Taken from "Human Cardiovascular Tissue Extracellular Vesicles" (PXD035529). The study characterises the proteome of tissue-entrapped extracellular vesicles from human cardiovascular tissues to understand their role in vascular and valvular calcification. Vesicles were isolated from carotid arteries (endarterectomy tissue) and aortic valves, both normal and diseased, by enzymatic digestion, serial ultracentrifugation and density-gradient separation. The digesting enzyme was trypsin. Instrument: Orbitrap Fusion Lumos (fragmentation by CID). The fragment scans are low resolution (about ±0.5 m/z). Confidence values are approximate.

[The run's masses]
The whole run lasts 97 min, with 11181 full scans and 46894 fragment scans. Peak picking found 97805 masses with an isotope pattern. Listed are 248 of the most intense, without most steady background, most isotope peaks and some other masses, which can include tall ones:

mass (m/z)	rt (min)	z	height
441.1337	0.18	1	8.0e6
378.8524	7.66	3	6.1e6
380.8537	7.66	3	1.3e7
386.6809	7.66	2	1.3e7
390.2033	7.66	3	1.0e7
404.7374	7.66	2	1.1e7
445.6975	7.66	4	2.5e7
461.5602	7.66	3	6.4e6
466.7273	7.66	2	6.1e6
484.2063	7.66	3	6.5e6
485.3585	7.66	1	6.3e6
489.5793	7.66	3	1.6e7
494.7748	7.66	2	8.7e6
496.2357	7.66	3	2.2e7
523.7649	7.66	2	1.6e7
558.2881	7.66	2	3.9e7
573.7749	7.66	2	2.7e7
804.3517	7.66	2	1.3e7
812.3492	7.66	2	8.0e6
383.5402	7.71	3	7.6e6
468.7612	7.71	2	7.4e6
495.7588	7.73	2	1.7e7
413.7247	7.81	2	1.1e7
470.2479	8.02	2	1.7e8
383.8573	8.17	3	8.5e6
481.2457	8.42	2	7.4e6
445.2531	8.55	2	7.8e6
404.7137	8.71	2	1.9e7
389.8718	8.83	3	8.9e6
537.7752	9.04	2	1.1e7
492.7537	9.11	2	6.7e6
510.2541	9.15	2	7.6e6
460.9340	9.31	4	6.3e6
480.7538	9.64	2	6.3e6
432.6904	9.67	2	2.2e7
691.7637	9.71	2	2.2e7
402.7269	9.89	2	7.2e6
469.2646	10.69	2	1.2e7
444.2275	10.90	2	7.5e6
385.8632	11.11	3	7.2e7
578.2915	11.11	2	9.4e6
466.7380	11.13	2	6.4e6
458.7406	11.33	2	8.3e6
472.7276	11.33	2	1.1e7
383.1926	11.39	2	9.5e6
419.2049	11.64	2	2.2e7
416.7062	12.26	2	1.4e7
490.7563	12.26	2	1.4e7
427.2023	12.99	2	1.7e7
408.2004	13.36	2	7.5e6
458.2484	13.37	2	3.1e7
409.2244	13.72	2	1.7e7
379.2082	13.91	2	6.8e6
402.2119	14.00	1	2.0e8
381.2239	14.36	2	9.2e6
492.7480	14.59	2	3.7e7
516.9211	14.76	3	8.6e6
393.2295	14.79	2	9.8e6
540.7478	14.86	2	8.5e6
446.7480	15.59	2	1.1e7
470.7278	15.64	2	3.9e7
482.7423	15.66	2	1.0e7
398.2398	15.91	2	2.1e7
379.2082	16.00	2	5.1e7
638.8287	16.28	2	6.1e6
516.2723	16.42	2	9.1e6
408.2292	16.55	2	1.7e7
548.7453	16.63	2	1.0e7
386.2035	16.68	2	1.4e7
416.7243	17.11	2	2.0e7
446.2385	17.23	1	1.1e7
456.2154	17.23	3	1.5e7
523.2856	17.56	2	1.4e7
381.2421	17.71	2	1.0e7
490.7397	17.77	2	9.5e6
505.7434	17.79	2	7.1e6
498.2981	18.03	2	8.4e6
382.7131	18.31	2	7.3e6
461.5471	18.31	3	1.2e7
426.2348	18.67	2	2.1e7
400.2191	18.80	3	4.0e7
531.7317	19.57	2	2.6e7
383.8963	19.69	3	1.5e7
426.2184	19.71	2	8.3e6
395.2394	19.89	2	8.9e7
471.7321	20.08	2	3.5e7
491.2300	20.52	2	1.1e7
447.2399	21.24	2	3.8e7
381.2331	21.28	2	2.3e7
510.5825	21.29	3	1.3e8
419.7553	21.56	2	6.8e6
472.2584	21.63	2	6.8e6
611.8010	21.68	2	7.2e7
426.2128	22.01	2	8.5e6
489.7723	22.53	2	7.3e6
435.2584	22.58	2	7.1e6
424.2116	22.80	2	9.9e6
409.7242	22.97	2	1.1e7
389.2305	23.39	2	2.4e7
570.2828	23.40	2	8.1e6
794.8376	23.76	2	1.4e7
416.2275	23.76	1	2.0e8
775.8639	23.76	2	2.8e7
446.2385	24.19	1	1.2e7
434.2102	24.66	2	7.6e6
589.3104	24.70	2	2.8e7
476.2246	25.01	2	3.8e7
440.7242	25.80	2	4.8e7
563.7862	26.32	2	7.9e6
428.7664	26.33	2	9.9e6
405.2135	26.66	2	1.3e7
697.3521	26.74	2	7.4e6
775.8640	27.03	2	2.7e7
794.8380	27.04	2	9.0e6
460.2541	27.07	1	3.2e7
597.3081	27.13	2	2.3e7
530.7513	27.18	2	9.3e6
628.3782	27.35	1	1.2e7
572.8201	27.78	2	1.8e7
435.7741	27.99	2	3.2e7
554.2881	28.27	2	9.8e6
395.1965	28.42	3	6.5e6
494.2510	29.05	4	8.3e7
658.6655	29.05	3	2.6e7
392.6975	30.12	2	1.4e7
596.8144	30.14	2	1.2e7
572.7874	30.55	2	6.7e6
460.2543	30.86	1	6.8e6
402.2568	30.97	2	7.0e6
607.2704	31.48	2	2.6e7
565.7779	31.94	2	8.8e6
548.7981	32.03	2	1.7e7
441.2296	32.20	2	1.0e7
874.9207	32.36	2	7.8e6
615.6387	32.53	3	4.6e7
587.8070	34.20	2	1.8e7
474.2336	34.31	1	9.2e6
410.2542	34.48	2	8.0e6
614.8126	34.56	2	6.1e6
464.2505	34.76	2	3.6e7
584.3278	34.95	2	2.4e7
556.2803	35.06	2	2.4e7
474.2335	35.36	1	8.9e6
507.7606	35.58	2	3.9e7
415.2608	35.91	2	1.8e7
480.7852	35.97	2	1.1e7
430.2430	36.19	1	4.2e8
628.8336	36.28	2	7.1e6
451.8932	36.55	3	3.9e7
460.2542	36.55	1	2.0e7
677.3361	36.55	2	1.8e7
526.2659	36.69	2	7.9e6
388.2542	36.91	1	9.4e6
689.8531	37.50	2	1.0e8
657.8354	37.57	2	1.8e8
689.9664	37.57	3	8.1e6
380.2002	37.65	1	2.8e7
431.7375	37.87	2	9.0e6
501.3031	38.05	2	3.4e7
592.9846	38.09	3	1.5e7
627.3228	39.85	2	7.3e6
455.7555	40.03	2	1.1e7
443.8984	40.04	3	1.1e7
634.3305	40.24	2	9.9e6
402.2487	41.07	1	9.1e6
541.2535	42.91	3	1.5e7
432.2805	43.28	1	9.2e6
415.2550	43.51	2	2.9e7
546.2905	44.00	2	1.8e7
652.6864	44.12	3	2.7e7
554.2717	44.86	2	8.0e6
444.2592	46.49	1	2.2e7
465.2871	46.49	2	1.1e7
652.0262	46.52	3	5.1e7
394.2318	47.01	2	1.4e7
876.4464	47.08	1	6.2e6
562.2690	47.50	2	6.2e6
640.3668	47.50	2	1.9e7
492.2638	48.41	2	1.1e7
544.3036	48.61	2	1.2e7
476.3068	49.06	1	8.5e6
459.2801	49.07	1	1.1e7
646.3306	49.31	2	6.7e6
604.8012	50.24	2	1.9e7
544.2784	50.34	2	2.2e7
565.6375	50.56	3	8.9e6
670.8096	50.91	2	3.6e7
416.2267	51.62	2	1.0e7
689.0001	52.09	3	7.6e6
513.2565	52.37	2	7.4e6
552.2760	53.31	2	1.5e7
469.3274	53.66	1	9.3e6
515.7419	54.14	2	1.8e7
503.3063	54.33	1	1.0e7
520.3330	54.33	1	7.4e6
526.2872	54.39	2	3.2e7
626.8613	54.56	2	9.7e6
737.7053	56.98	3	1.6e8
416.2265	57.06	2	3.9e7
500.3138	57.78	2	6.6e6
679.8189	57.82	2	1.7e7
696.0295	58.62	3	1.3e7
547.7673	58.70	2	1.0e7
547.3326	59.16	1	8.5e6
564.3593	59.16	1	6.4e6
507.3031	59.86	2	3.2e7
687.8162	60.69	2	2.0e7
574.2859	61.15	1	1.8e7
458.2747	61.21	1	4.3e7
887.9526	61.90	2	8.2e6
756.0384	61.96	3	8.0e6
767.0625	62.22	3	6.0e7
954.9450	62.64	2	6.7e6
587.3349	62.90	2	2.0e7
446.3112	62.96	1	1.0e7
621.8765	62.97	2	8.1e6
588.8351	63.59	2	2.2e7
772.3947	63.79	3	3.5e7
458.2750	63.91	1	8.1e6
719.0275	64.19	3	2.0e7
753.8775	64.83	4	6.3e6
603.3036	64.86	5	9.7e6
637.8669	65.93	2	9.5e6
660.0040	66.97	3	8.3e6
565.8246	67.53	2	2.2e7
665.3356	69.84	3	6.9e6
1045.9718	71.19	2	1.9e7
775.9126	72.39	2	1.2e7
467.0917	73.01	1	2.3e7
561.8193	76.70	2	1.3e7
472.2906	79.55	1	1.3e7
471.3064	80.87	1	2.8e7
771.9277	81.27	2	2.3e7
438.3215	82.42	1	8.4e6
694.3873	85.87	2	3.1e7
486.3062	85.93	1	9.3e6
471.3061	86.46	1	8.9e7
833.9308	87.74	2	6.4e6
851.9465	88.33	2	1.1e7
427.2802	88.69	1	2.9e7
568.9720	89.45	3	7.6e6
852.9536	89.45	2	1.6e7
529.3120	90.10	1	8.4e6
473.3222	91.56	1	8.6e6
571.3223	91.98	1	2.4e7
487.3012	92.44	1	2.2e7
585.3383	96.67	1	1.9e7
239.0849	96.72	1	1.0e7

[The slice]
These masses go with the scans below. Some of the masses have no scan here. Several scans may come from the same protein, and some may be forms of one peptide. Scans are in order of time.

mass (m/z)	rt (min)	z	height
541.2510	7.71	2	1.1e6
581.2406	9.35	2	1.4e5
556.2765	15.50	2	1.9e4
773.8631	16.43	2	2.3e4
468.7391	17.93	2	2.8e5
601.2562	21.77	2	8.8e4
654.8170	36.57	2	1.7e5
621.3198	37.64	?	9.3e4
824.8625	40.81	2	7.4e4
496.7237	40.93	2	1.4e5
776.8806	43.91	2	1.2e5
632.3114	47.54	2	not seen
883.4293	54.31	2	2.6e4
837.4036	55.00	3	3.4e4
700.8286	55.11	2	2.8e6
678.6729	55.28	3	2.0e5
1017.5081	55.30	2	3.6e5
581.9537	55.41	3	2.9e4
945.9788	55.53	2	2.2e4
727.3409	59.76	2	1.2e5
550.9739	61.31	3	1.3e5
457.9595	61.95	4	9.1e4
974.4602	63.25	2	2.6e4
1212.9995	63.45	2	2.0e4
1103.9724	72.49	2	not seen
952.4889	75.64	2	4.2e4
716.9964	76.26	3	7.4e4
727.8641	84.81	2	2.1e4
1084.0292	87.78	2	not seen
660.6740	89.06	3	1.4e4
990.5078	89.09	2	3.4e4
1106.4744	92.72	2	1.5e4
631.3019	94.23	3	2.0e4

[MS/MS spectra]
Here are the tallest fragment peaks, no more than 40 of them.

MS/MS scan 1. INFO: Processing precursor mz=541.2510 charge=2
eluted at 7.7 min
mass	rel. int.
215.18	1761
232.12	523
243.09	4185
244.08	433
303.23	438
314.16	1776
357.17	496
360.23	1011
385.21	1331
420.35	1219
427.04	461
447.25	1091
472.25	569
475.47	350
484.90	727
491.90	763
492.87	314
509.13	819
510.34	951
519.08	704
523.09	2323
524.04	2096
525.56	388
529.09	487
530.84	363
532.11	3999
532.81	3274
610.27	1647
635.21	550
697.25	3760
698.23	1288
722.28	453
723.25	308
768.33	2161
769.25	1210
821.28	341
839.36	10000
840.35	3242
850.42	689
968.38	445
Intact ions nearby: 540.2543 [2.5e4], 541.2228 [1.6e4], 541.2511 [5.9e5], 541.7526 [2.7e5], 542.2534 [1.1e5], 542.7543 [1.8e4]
Assignment: IESASM(+15.99)SGAGR
Conf.: 90%
Could also be: IEASSM(+15.99)SGAGR (confidence 10%)
Peak identities for the first candidate:
215.18,a2
232.12,y2
243.09,b2
303.23,y3
360.23,y4
420.35,y9++
447.25,y5
484.90,y10++
532.11,prec-H2O++
635.21,b6
722.28,b7
821.28,y9-H2O
839.36,y9
840.35,y9 iso1
850.42,b9
968.38,y10

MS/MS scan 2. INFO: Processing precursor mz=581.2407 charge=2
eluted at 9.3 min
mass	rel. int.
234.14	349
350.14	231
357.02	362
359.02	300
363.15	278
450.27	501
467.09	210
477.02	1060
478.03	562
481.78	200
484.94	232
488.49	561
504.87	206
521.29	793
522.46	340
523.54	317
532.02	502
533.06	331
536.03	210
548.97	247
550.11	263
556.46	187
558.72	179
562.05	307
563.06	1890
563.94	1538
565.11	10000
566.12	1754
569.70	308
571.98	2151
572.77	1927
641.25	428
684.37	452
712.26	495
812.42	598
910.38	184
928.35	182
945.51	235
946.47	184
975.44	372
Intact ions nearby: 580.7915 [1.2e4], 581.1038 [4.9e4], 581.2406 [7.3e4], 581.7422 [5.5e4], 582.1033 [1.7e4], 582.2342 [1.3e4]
Assignment: DAM(+31.99)QYASESK
Conf.: 90%
Peak identities:
234.14,y2
350.14,b3
363.15,y3
521.29,y5
522.46,y5 iso1
571.98,prec-H2O++
641.25,b5
684.37,y6
712.26,b6
812.42,y7
910.38,b8-H2O
928.35,b8
975.44,y8

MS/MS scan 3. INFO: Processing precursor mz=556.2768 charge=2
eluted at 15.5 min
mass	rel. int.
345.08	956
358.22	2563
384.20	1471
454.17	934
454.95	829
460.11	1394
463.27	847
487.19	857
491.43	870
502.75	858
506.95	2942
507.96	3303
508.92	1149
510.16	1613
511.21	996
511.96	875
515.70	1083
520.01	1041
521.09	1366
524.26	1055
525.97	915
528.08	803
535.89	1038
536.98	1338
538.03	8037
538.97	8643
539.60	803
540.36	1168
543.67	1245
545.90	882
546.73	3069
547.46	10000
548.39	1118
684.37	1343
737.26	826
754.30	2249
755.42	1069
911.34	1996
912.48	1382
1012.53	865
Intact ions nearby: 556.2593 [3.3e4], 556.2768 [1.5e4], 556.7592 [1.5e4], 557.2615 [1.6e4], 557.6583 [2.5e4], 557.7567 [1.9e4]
Assignment: VSQLYM(+31.99)NPK
Conf.: 90%
Peak identities:
358.22,y3
463.27,y7++
506.95,y8++
521.09,y4
547.46,prec-H2O++
684.37,y5
737.26,b6-NH3
754.30,b6
755.42,b6 iso1
1012.53,y8

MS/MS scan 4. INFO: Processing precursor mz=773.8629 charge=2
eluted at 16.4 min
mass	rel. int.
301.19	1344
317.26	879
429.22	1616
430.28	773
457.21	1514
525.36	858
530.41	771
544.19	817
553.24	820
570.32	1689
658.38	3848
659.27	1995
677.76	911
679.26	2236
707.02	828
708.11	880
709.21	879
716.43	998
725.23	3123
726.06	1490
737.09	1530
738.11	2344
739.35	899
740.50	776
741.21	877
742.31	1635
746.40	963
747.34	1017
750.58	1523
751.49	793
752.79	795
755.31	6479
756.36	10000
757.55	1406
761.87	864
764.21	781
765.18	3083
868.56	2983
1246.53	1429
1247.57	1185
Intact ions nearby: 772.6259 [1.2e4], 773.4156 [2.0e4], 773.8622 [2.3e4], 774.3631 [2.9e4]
Assignment: M(+31.99)ADSGGQPQLTQPGK
Conf.: 35%
Peak identities:
301.19,y3
429.22,y4
530.41,y5
679.26,b7
765.18,prec-H2O++
868.56,y8
1246.53,b12
1247.57,b12 iso1

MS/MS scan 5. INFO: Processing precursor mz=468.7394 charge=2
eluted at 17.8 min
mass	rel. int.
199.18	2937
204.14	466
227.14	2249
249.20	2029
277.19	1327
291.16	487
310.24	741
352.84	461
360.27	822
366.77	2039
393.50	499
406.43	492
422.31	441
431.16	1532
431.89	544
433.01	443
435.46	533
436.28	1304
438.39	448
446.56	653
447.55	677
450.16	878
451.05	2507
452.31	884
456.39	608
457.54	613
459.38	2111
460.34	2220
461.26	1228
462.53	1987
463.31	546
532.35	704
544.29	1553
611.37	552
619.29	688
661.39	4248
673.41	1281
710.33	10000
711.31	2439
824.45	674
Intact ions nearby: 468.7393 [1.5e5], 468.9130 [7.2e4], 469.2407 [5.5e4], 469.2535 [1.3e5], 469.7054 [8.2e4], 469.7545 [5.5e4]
Assignment: no confident match

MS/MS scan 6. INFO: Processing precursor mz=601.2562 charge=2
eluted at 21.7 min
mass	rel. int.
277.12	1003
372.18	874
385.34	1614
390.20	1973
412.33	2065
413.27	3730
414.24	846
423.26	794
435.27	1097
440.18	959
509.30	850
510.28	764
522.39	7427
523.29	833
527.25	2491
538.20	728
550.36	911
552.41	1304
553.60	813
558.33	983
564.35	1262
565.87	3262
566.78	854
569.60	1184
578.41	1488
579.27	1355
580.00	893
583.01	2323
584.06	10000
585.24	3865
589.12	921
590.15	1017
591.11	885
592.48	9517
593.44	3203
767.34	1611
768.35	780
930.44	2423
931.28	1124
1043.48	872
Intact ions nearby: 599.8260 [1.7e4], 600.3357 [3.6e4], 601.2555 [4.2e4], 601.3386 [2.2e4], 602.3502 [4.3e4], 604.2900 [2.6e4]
Assignment: ASLM(+31.99)NDDFEK
Conf.: 90%
Peak identities:
423.26,y3
435.27,b4
522.39,y8++
538.20,y4
565.87,y9++
592.48,prec-H2O++
767.34,y6
768.35,y6 iso1
930.44,y7
931.28,y7 iso1
1043.48,y8

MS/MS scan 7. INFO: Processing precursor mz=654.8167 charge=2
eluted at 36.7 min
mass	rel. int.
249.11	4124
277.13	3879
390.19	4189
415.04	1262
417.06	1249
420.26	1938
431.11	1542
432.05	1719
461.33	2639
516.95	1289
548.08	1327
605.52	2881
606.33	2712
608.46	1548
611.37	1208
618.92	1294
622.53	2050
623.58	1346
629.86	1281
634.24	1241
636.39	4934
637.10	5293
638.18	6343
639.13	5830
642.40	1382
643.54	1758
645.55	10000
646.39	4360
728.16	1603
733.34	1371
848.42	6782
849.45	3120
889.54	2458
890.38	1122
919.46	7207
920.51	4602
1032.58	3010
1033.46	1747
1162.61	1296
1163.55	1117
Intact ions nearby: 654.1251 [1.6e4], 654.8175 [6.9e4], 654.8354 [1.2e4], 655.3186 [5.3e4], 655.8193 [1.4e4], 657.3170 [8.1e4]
Assignment: M(+31.99)LLADQGQSWK
Conf.: 90%
Peak identities:
249.11,a2
277.13,b2
390.19,b3
420.26,y3
461.33,b4
516.95,y9++
605.52,y5
645.55,prec-H2O++
733.34,y6
848.42,y7
849.45,y7 iso1
889.54,b8
890.38,b8 iso1
919.46,y8
920.51,y8 iso1
1032.58,y9
1033.46,y9 iso1
1162.61,b10
1163.55,b10 iso1

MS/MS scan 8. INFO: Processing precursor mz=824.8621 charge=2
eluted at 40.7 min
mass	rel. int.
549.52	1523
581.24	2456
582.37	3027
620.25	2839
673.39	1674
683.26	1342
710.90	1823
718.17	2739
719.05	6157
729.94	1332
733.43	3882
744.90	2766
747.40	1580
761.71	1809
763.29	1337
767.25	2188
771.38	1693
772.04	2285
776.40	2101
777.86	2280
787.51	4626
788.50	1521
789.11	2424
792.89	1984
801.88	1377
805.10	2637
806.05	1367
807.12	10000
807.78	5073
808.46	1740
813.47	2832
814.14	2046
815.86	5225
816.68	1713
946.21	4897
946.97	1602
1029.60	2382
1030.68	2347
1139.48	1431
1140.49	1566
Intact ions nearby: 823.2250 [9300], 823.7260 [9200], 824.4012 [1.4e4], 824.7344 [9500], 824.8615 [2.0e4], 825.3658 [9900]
Assignment: AM(+31.99)QEQLENYDFTK
Conf.: 85%
Peak identities:
620.25,b5
673.39,y5
733.43,b6
787.51,y6
788.50,y6 iso1
815.86,prec-H2O++
1029.60,y8
1139.48,b9

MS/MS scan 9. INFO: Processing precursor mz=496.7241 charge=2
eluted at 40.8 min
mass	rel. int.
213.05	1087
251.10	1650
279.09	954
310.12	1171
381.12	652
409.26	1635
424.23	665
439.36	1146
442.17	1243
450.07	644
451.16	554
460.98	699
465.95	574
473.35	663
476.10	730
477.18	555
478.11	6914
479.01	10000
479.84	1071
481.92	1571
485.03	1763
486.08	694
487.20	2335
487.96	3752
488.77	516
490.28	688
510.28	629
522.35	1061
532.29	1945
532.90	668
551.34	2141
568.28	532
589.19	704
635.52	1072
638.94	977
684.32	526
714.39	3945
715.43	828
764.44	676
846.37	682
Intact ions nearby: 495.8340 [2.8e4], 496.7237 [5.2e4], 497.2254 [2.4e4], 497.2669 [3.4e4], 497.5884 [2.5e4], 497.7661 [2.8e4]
Assignment: DYM(+31.99)FSGLK
Conf.: 90%
Peak identities:
251.10,a2
279.09,b2
424.23,b3-H2O
439.36,y7++
442.17,b3
487.96,prec-H2O++
551.34,y5
589.19,b4
714.39,y6
715.43,y6 iso1
846.37,b7

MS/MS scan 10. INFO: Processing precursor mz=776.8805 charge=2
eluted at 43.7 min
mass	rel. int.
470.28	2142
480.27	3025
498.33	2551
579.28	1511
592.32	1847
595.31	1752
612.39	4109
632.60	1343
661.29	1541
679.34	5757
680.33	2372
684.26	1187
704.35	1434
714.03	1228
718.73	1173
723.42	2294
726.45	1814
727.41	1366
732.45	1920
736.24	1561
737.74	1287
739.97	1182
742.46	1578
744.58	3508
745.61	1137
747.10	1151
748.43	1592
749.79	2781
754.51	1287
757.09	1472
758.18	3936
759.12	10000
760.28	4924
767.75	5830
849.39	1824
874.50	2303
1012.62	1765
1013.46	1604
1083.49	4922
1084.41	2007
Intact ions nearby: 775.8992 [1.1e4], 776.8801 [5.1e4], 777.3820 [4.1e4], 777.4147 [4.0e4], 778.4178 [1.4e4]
Assignment: ADIGIAM(+31.99)GISGSDVSK
Conf.: 40%
Peak identities:
470.28,b5
592.32,y6
661.29,y7-H2O
679.34,y7
680.33,y7 iso1
704.35,b7
767.75,prec-H2O++
849.39,y9
874.50,b9
1012.62,y10
1083.49,y11
1084.41,y11 iso1

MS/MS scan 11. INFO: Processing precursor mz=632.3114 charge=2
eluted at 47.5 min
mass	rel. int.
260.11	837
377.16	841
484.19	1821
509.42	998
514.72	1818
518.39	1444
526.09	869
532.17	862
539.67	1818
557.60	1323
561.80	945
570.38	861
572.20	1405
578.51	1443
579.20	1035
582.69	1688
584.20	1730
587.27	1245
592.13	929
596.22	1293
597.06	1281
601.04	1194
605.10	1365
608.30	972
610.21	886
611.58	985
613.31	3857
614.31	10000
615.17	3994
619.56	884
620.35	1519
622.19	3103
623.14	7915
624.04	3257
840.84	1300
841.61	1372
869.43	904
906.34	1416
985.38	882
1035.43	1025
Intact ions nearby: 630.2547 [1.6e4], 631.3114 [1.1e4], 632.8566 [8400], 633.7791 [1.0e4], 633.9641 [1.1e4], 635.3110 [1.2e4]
Assignment: DIEAM(+31.99)DPSILK
Conf.: 90%
Peak identities:
260.11,y2
518.39,y9++
557.60,y5
592.13,b5
623.14,prec-H2O++
906.34,y8
1035.43,y9

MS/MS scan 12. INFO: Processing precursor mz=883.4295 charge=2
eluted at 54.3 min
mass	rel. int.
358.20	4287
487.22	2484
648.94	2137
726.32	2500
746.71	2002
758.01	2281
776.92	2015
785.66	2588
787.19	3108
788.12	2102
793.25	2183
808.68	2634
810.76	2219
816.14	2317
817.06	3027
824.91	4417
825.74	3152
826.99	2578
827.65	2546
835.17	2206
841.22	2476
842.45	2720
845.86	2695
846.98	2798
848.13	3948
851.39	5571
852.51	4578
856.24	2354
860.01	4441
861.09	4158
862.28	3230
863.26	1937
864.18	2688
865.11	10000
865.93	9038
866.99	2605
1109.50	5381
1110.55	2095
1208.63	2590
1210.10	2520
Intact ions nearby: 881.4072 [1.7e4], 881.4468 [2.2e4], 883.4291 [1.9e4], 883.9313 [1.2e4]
Assignment: not identified

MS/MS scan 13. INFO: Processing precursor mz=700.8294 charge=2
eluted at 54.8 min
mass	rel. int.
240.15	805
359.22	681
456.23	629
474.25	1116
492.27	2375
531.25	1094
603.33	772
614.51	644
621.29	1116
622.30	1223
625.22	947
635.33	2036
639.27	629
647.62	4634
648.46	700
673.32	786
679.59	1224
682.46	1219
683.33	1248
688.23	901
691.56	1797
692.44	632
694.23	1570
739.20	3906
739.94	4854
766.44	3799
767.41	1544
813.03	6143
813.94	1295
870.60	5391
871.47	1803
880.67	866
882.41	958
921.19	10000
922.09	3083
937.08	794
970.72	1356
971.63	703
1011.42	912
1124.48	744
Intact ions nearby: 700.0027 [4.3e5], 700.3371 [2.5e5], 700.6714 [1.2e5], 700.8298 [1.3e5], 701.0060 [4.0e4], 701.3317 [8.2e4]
Assignment: YLLEQDFPGM(+31.99)R
Conf.: 40%
Peak identities:
474.25,y4-H2O
492.27,y4
621.29,y5-H2O
622.30,y5-NH3
639.27,y5
647.62,b5
648.46,b5 iso1
882.41,y7
1011.42,y8
1124.48,y9

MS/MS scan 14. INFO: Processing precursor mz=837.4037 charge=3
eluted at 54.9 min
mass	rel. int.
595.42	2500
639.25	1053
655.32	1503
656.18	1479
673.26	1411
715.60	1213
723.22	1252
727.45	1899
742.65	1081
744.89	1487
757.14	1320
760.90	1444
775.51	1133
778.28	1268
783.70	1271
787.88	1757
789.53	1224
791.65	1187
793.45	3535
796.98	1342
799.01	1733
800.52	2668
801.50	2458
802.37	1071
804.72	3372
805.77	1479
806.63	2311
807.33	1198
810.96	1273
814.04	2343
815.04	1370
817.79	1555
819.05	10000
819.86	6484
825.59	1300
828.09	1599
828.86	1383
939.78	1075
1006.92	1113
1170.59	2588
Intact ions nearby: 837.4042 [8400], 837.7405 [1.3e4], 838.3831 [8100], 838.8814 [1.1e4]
Assignment: VIPATDLSEQISTAGTEASGTGNM(+31.99)K
Conf.: 30%
Peak identities:
639.25,y6
742.65,b15++

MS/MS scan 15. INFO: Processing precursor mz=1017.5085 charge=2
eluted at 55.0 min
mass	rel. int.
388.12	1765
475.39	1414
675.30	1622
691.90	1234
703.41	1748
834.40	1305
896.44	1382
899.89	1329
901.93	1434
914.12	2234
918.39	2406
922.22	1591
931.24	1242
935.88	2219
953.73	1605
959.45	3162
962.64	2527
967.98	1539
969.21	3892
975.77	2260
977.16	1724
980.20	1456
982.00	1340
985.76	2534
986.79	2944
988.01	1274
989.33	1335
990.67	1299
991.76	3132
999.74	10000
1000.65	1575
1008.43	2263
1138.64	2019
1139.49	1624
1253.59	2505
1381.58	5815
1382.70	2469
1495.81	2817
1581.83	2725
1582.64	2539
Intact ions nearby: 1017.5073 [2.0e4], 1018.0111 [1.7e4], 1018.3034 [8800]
Assignment: IPEISIQDM(+31.99)TAQVTSPSGK
Conf.: 40%
Peak identities:
388.12,y4
475.39,y5
675.30,y7
896.44,b8
975.77,y10
1008.43,prec-H2O++
1138.64,y11
1139.49,y11 iso1
1253.59,y12
1381.58,y13
1382.70,y13 iso1
1581.83,y15
1582.64,y15 iso1

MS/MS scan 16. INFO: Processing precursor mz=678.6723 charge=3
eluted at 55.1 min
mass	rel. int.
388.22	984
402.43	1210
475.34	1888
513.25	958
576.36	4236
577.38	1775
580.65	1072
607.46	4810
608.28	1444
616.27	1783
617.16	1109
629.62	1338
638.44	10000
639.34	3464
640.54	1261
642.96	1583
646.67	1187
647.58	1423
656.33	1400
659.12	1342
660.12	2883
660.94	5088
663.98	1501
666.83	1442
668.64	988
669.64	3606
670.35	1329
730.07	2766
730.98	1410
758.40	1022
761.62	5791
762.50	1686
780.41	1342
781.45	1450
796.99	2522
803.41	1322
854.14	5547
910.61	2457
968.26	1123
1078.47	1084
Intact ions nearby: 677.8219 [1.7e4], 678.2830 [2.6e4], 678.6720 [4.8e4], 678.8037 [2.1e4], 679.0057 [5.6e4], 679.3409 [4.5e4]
Assignment: IP(+15.99)EISIQDM(+15.99)TAQVTSPSGK
Conf.: 35%
Peak identities:
388.22,y4
402.43,y8++
475.34,y5
576.36,y6
577.38,y6 iso1
607.46,b11-H2O++
616.27,b11++
669.64,b6
730.07,b13++
780.41,b14++ or b7-NH3
803.41,y8

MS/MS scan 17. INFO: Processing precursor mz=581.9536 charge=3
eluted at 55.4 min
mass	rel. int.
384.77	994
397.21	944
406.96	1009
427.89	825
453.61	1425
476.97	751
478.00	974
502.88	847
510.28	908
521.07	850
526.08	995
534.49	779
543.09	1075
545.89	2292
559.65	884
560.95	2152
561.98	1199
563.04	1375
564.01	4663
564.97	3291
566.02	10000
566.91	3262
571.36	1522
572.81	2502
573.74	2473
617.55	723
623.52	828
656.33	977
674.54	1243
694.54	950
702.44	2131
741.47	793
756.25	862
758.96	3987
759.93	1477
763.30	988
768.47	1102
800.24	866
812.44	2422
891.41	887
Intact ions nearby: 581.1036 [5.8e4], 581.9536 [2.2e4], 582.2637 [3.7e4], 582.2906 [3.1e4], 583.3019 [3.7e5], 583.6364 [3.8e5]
Assignment: AHM(+31.99)GMFTELAILYSK
Conf.: 60%
Could also be: AHMGM(+31.99)FTELAILYSK (confidence 30%)
Peak identities for the first candidate:
397.21,y3
510.28,y4
526.08,b9++
617.55,b11++
623.52,y5
674.54,b12++
694.54,y6
756.25,b13++
768.47,y13++

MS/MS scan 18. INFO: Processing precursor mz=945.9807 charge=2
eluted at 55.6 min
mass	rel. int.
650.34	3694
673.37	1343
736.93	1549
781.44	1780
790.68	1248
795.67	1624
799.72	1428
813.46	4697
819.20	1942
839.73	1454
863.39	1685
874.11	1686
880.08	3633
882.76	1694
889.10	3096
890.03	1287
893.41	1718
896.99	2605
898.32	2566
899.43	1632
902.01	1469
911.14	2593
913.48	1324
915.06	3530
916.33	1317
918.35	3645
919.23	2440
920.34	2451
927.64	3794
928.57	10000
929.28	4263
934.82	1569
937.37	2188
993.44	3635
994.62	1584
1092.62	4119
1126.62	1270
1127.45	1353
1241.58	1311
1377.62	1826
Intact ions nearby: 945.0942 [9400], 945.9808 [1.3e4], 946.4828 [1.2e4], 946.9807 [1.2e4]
Assignment: none found

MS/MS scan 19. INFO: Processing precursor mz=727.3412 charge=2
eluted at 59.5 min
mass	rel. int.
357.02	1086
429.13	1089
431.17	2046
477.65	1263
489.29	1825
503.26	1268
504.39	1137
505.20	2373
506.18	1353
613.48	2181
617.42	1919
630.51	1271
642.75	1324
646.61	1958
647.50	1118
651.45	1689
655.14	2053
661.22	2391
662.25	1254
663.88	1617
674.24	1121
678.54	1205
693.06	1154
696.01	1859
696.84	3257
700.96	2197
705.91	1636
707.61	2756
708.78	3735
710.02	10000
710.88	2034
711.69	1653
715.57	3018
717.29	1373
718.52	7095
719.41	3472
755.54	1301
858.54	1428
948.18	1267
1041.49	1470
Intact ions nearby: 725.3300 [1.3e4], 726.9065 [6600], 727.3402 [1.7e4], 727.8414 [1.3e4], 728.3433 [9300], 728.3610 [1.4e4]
Assignment: DM(+31.99)TSEQLDEILK
Conf.: 25%
Peak identities:
617.42,y5
718.52,prec-H2O++
858.54,y7

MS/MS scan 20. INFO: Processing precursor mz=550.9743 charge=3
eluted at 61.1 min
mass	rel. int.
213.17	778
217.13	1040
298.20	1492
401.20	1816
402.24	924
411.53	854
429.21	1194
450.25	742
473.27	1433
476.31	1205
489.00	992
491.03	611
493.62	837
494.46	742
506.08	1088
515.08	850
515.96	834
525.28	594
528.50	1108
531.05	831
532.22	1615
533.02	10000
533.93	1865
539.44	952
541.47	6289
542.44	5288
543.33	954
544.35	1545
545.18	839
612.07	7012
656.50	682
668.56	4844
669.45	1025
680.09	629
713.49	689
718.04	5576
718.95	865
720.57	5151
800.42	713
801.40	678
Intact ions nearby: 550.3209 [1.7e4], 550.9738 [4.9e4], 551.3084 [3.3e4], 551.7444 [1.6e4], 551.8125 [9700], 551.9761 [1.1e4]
Assignment: DTVLPAALGHIDTLSK
Conf.: 90%
Peak identities:
217.13,b2
298.20,b3-H2O
429.21,b4
612.07,y12++
668.56,y13++
718.04,y14++

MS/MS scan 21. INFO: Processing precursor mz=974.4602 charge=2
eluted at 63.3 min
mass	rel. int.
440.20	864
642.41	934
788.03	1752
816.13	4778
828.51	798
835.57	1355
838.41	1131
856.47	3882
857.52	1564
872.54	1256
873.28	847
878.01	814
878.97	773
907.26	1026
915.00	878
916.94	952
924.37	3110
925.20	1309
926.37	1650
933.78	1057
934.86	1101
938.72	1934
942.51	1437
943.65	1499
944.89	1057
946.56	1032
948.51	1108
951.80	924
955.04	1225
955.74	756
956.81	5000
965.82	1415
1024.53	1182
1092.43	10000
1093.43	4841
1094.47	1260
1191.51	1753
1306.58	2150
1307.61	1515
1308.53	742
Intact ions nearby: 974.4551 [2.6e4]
Assignment: GFIGPGIDVPAPDM(+31.99)STGER
Conf.: 35%
Peak identities:
642.41,b7
816.13,y16++
828.51,a9
838.41,b9-H2O
856.47,b9
857.52,b9 iso1
872.54,y17++
907.26,y8-NH3
924.37,y8
925.20,y8 iso1
1024.53,b11
1092.43,y10
1093.43,y10 iso1
1191.51,y11
1306.58,y12
1307.61,y12 iso1

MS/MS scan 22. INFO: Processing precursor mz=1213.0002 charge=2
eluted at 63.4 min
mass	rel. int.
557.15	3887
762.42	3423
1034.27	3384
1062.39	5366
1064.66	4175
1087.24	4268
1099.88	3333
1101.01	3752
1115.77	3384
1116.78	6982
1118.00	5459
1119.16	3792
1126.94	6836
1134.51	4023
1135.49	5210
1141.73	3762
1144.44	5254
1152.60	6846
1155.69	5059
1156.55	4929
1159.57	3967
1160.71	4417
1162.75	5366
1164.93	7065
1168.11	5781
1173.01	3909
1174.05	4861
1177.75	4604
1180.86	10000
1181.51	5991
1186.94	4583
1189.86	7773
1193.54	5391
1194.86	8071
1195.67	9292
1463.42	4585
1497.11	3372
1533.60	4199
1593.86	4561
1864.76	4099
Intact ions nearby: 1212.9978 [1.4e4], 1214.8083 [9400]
Assignment: DNLTLW(+15.99)TSDTQGDEAEAGEGGEN
Conf.: 35%
Peak identities:
557.15,b5
762.42,y8
1062.39,b9
1134.51,y12

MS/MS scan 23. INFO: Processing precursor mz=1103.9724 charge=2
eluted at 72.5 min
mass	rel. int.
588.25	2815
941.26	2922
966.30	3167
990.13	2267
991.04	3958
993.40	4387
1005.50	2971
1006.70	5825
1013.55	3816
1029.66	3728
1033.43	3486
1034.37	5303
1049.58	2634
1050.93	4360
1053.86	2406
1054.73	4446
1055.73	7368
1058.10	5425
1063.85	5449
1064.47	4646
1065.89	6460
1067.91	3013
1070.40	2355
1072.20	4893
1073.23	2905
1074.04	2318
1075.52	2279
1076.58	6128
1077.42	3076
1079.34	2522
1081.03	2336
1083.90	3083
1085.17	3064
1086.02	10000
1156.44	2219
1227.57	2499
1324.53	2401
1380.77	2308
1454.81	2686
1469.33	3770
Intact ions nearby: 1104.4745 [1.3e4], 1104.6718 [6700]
Assignment: EM(+15.99)QDAFQNAYM(+31.99)ELGGLGER
Conf.: 40%
Peak identities:
588.25,y6
993.40,y9
1156.44,y10
1227.57,y11
1469.33,y13

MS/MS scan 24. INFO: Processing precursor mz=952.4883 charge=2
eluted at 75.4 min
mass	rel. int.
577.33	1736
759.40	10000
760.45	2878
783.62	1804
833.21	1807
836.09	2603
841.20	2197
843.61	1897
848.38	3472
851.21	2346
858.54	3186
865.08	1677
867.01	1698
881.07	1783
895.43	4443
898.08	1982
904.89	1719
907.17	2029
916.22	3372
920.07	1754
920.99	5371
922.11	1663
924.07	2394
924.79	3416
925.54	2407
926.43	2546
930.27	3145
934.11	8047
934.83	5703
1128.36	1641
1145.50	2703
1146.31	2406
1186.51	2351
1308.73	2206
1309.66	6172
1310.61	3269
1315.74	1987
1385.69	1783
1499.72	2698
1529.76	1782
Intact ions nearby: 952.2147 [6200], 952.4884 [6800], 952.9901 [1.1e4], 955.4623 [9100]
Assignment: M(+31.99)QINAEEVVVGDLVEVK
Conf.: 40%
Peak identities:
759.40,y7
760.45,y7 iso1
848.38,b7
858.54,y8
1128.36,b10-NH3
1145.50,b10
1146.31,b10 iso1
1385.69,y13
1499.72,y14
1529.76,b14

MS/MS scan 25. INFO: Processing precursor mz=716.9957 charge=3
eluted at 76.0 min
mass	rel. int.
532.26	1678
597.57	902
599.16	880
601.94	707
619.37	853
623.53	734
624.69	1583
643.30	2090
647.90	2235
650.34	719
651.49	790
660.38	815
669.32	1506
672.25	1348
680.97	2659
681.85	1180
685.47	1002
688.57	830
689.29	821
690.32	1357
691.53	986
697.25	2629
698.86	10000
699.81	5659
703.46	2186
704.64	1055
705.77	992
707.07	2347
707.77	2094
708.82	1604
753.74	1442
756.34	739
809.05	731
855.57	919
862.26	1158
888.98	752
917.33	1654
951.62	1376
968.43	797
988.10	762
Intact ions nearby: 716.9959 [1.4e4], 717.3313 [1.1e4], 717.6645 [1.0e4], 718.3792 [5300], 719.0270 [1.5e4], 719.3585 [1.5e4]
Assignment: DQQEAALVDM(+31.99)VNDGVEDLR
Conf.: 40%
Peak identities:
532.26,y4
643.30,b6
647.90,y11++
697.25,y12++
753.74,y13++
756.34,b7
855.57,b8
917.33,y8
988.10,b18++

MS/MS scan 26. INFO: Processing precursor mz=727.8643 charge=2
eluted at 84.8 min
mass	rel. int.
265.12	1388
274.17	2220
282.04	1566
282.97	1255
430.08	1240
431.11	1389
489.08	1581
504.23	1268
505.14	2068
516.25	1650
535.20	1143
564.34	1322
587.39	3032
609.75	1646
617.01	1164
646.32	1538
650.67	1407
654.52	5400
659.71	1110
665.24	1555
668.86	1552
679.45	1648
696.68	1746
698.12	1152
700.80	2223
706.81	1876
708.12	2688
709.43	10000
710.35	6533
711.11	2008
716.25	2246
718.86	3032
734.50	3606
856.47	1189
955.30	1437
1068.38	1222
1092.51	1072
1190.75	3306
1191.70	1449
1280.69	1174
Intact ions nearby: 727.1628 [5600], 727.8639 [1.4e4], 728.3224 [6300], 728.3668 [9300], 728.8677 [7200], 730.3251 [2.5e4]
Assignment: TM(+31.99)VDELFAEIVR
Conf.: 90%
Peak identities:
265.12,b2
274.17,y2
489.08,y8++
516.25,y4
587.39,y5
718.86,prec-H2O++
734.50,y6
1068.38,b9
1190.75,y10
1191.70,y10 iso1
1280.69,b11

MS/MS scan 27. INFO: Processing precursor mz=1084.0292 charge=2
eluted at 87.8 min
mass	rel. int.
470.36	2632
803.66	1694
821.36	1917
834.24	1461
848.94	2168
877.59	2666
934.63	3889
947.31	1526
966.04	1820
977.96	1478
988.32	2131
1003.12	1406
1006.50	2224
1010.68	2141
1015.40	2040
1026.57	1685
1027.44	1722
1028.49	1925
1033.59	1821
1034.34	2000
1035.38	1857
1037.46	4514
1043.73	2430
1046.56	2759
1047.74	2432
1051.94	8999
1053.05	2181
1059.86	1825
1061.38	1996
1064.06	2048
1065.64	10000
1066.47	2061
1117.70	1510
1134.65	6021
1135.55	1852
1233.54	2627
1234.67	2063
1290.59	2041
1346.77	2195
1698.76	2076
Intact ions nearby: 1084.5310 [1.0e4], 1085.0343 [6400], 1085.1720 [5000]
Assignment: NVDM(+31.99)LSELVQEYDEPILK
Conf.: 40%
Peak identities:
470.36,y4
821.36,b7
877.59,y7
934.63,b8
977.96,y16++
1006.50,y8
1033.59,b9
1134.65,y9
1135.55,y9 iso1
1233.54,y10
1234.67,y10 iso1
1290.59,b11
1346.77,y11

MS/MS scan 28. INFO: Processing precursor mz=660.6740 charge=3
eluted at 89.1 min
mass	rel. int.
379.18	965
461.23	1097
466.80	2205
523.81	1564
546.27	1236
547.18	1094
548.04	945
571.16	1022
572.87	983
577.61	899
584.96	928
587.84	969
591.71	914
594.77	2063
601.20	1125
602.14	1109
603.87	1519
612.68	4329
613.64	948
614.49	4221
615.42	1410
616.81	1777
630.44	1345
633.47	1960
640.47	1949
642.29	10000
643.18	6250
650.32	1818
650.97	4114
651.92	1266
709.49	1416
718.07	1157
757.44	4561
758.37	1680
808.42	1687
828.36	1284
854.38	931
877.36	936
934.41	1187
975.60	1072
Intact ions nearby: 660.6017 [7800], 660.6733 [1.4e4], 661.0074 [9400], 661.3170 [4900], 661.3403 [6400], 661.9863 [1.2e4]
Assignment: NAFNSLASEAFAPLADTLK
Conf.: 90%
Peak identities:
379.18,y7++
523.81,y10++
612.68,b12++
642.29,y6-H2O
757.44,y7
758.37,y7 iso1
828.36,y8
934.41,b9
975.60,y9

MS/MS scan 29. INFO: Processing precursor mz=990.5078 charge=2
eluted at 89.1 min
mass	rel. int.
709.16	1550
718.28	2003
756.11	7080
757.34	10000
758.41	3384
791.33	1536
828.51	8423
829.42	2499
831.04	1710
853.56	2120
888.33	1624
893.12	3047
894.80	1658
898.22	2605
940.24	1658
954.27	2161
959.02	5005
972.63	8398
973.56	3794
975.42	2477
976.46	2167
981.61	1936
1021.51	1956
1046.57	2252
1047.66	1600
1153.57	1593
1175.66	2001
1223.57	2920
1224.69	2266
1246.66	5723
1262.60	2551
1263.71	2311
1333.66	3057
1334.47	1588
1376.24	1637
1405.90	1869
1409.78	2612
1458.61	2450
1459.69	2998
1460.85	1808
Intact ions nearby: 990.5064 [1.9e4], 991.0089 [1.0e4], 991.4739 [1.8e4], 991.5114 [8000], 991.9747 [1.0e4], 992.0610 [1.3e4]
Same neutral mass as scan 28, at another charge and at about the same time. The peaks in common include scan 28's y7, y8 and y9.
Assignment: NAFNSLASEAFAPLADTLK
Conf.: 90%
Peak identities:
718.28,b7
757.34,y7
758.41,y7 iso1
828.51,y8
829.42,y8 iso1
898.22,y17++
975.42,y9
981.61,prec-H2O++
1046.57,y10
1047.66,y10 iso1
1175.66,y11
1223.57,b12
1224.69,b12 iso1
1262.60,y12
1263.71,y12 iso1
1333.66,y13
1334.47,y13 iso1

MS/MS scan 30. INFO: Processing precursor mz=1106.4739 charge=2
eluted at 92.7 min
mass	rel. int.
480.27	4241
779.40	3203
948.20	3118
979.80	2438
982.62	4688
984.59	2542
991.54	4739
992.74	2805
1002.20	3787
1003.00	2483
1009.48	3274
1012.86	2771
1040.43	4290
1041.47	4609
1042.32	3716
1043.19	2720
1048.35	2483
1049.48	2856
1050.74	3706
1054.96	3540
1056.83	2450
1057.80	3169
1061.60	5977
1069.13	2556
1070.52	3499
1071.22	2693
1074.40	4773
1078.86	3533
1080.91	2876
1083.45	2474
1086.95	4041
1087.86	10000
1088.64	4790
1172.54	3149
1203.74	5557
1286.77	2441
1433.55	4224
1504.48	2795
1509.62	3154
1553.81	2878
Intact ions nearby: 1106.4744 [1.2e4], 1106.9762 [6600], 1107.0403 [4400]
Assignment: ETASGDVDSFYNFADIQM(+31.99)GI
Conf.: 40%
Peak identities:
480.27,y4
779.40,y7
1009.48,b10
1040.43,y9
1172.54,b11
1203.74,y10
1286.77,b12
1433.55,b13

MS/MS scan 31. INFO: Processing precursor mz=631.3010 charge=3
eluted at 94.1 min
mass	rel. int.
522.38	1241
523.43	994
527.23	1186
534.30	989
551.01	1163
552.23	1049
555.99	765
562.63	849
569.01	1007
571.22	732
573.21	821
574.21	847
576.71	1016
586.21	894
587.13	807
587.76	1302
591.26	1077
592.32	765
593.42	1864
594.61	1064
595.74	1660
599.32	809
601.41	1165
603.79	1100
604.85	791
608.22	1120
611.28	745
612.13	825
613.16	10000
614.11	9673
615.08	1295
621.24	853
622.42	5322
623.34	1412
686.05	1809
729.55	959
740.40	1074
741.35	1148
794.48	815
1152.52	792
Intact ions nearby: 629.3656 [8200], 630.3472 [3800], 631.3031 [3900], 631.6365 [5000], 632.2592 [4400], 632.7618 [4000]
Assignment: FGVEQDVDM(+31.99)VFASFIR
Conf.: 35%
Peak identities:
522.38,y4
527.23,b9++
576.71,b10++
593.42,y5
686.05,b12++
729.55,b13++
740.40,y6
1152.52,b10

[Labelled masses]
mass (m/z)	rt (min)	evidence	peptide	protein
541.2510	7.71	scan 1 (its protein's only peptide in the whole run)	IESASM(+15.99)SGAGR	LRP1B (rests on one peptide)
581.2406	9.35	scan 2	DAM(+31.99)QYASESK	CLTC
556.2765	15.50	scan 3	VSQLYM(+31.99)NPK	PYGL
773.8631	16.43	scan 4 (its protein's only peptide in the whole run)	M(+31.99)ADSGGQPQLTQPGK (only a guess)	NDRG2, if the peptide is right (rests on one peptide)
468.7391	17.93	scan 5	not assigned	-
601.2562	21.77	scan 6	ASLM(+31.99)NDDFEK	PACSIN2
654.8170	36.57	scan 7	M(+31.99)LLADQGQSWK	GSTP1
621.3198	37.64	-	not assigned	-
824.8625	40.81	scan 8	AM(+31.99)QEQLENYDFTK	EHD4
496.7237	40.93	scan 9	DYM(+31.99)FSGLK	RP2
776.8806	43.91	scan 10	ADIGIAM(+31.99)GISGSDVSK (only a guess)	ATP1A2 (or a close relative), if the peptide is right
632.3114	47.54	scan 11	DIEAM(+31.99)DPSILK	NSF
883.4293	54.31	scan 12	not assigned	-
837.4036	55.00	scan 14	VIPATDLSEQISTAGTEASGTGNM(+31.99)K (only a guess)	PYGL, if the peptide is right
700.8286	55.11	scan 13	YLLEQDFPGM(+31.99)R (only a guess)	EHD4 (or a close relative), if the peptide is right
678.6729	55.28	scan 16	IP(+15.99)EISIQDM(+15.99)TAQVTSPSGK (only a guess)	FLNA, if the peptide is right
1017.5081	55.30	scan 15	IPEISIQDM(+31.99)TAQVTSPSGK (only a guess)	FLNA, if the peptide is right
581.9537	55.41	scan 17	AHM(+31.99)GMFTELAILYSK (site uncertain)	CLTC (or a close relative)
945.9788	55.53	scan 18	not assigned	-
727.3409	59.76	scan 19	DM(+31.99)TSEQLDEILK (only a guess)	ATP1A2, if the peptide is right
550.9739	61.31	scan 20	DTVLPAALGHIDTLSK	Phage protein (A0A4U9RQF1)
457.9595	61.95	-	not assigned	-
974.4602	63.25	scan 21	GFIGPGIDVPAPDM(+31.99)STGER (only a guess)	GLUD1, if the peptide is right
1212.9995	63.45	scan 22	DNLTLW(+15.99)TSDTQGDEAEAGEGGEN (only a guess)	YWHAZ, if the peptide is right
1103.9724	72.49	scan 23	EM(+15.99)QDAFQNAYM(+31.99)ELGGLGER (only a guess)	ATP1A2, if the peptide is right
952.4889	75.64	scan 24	M(+31.99)QINAEEVVVGDLVEVK (only a guess)	ATP1A2, if the peptide is right
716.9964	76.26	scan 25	DQQEAALVDM(+31.99)VNDGVEDLR (only a guess)	GSTP1, if the peptide is right
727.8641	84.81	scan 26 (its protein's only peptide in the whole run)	TM(+31.99)VDELFAEIVR	RAP2A (rests on one peptide)
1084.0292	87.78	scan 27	NVDM(+31.99)LSELVQEYDEPILK (only a guess)	NAP1L4, if the peptide is right
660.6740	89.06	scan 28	NAFNSLASEAFAPLADTLK	Phage protein (A0A4U9RQF1)
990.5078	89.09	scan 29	NAFNSLASEAFAPLADTLK	Phage protein (A0A4U9RQF1)
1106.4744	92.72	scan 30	ETASGDVDSFYNFADIQM(+31.99)GI (only a guess)	RP2, if the peptide is right
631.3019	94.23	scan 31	FGVEQDVDM(+31.99)VFASFIR (only a guess)	PKM, if the peptide is right

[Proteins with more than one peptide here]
- Scans 2 and 17: 2 peptides of Clathrin heavy chain 1 (CLTC, Q00610). These scans cover residues 1312-1326 and 1536-1545 of its 1675 residues. 1 of the peptides could also come from a close relative.
- Scans 20, 28 and 29: 2 peptides of Phage protein (NCTC503_02174, A0A4U9RQF1, Hathewaya histolytica). These scans cover residues 76-110 of its 564 residues.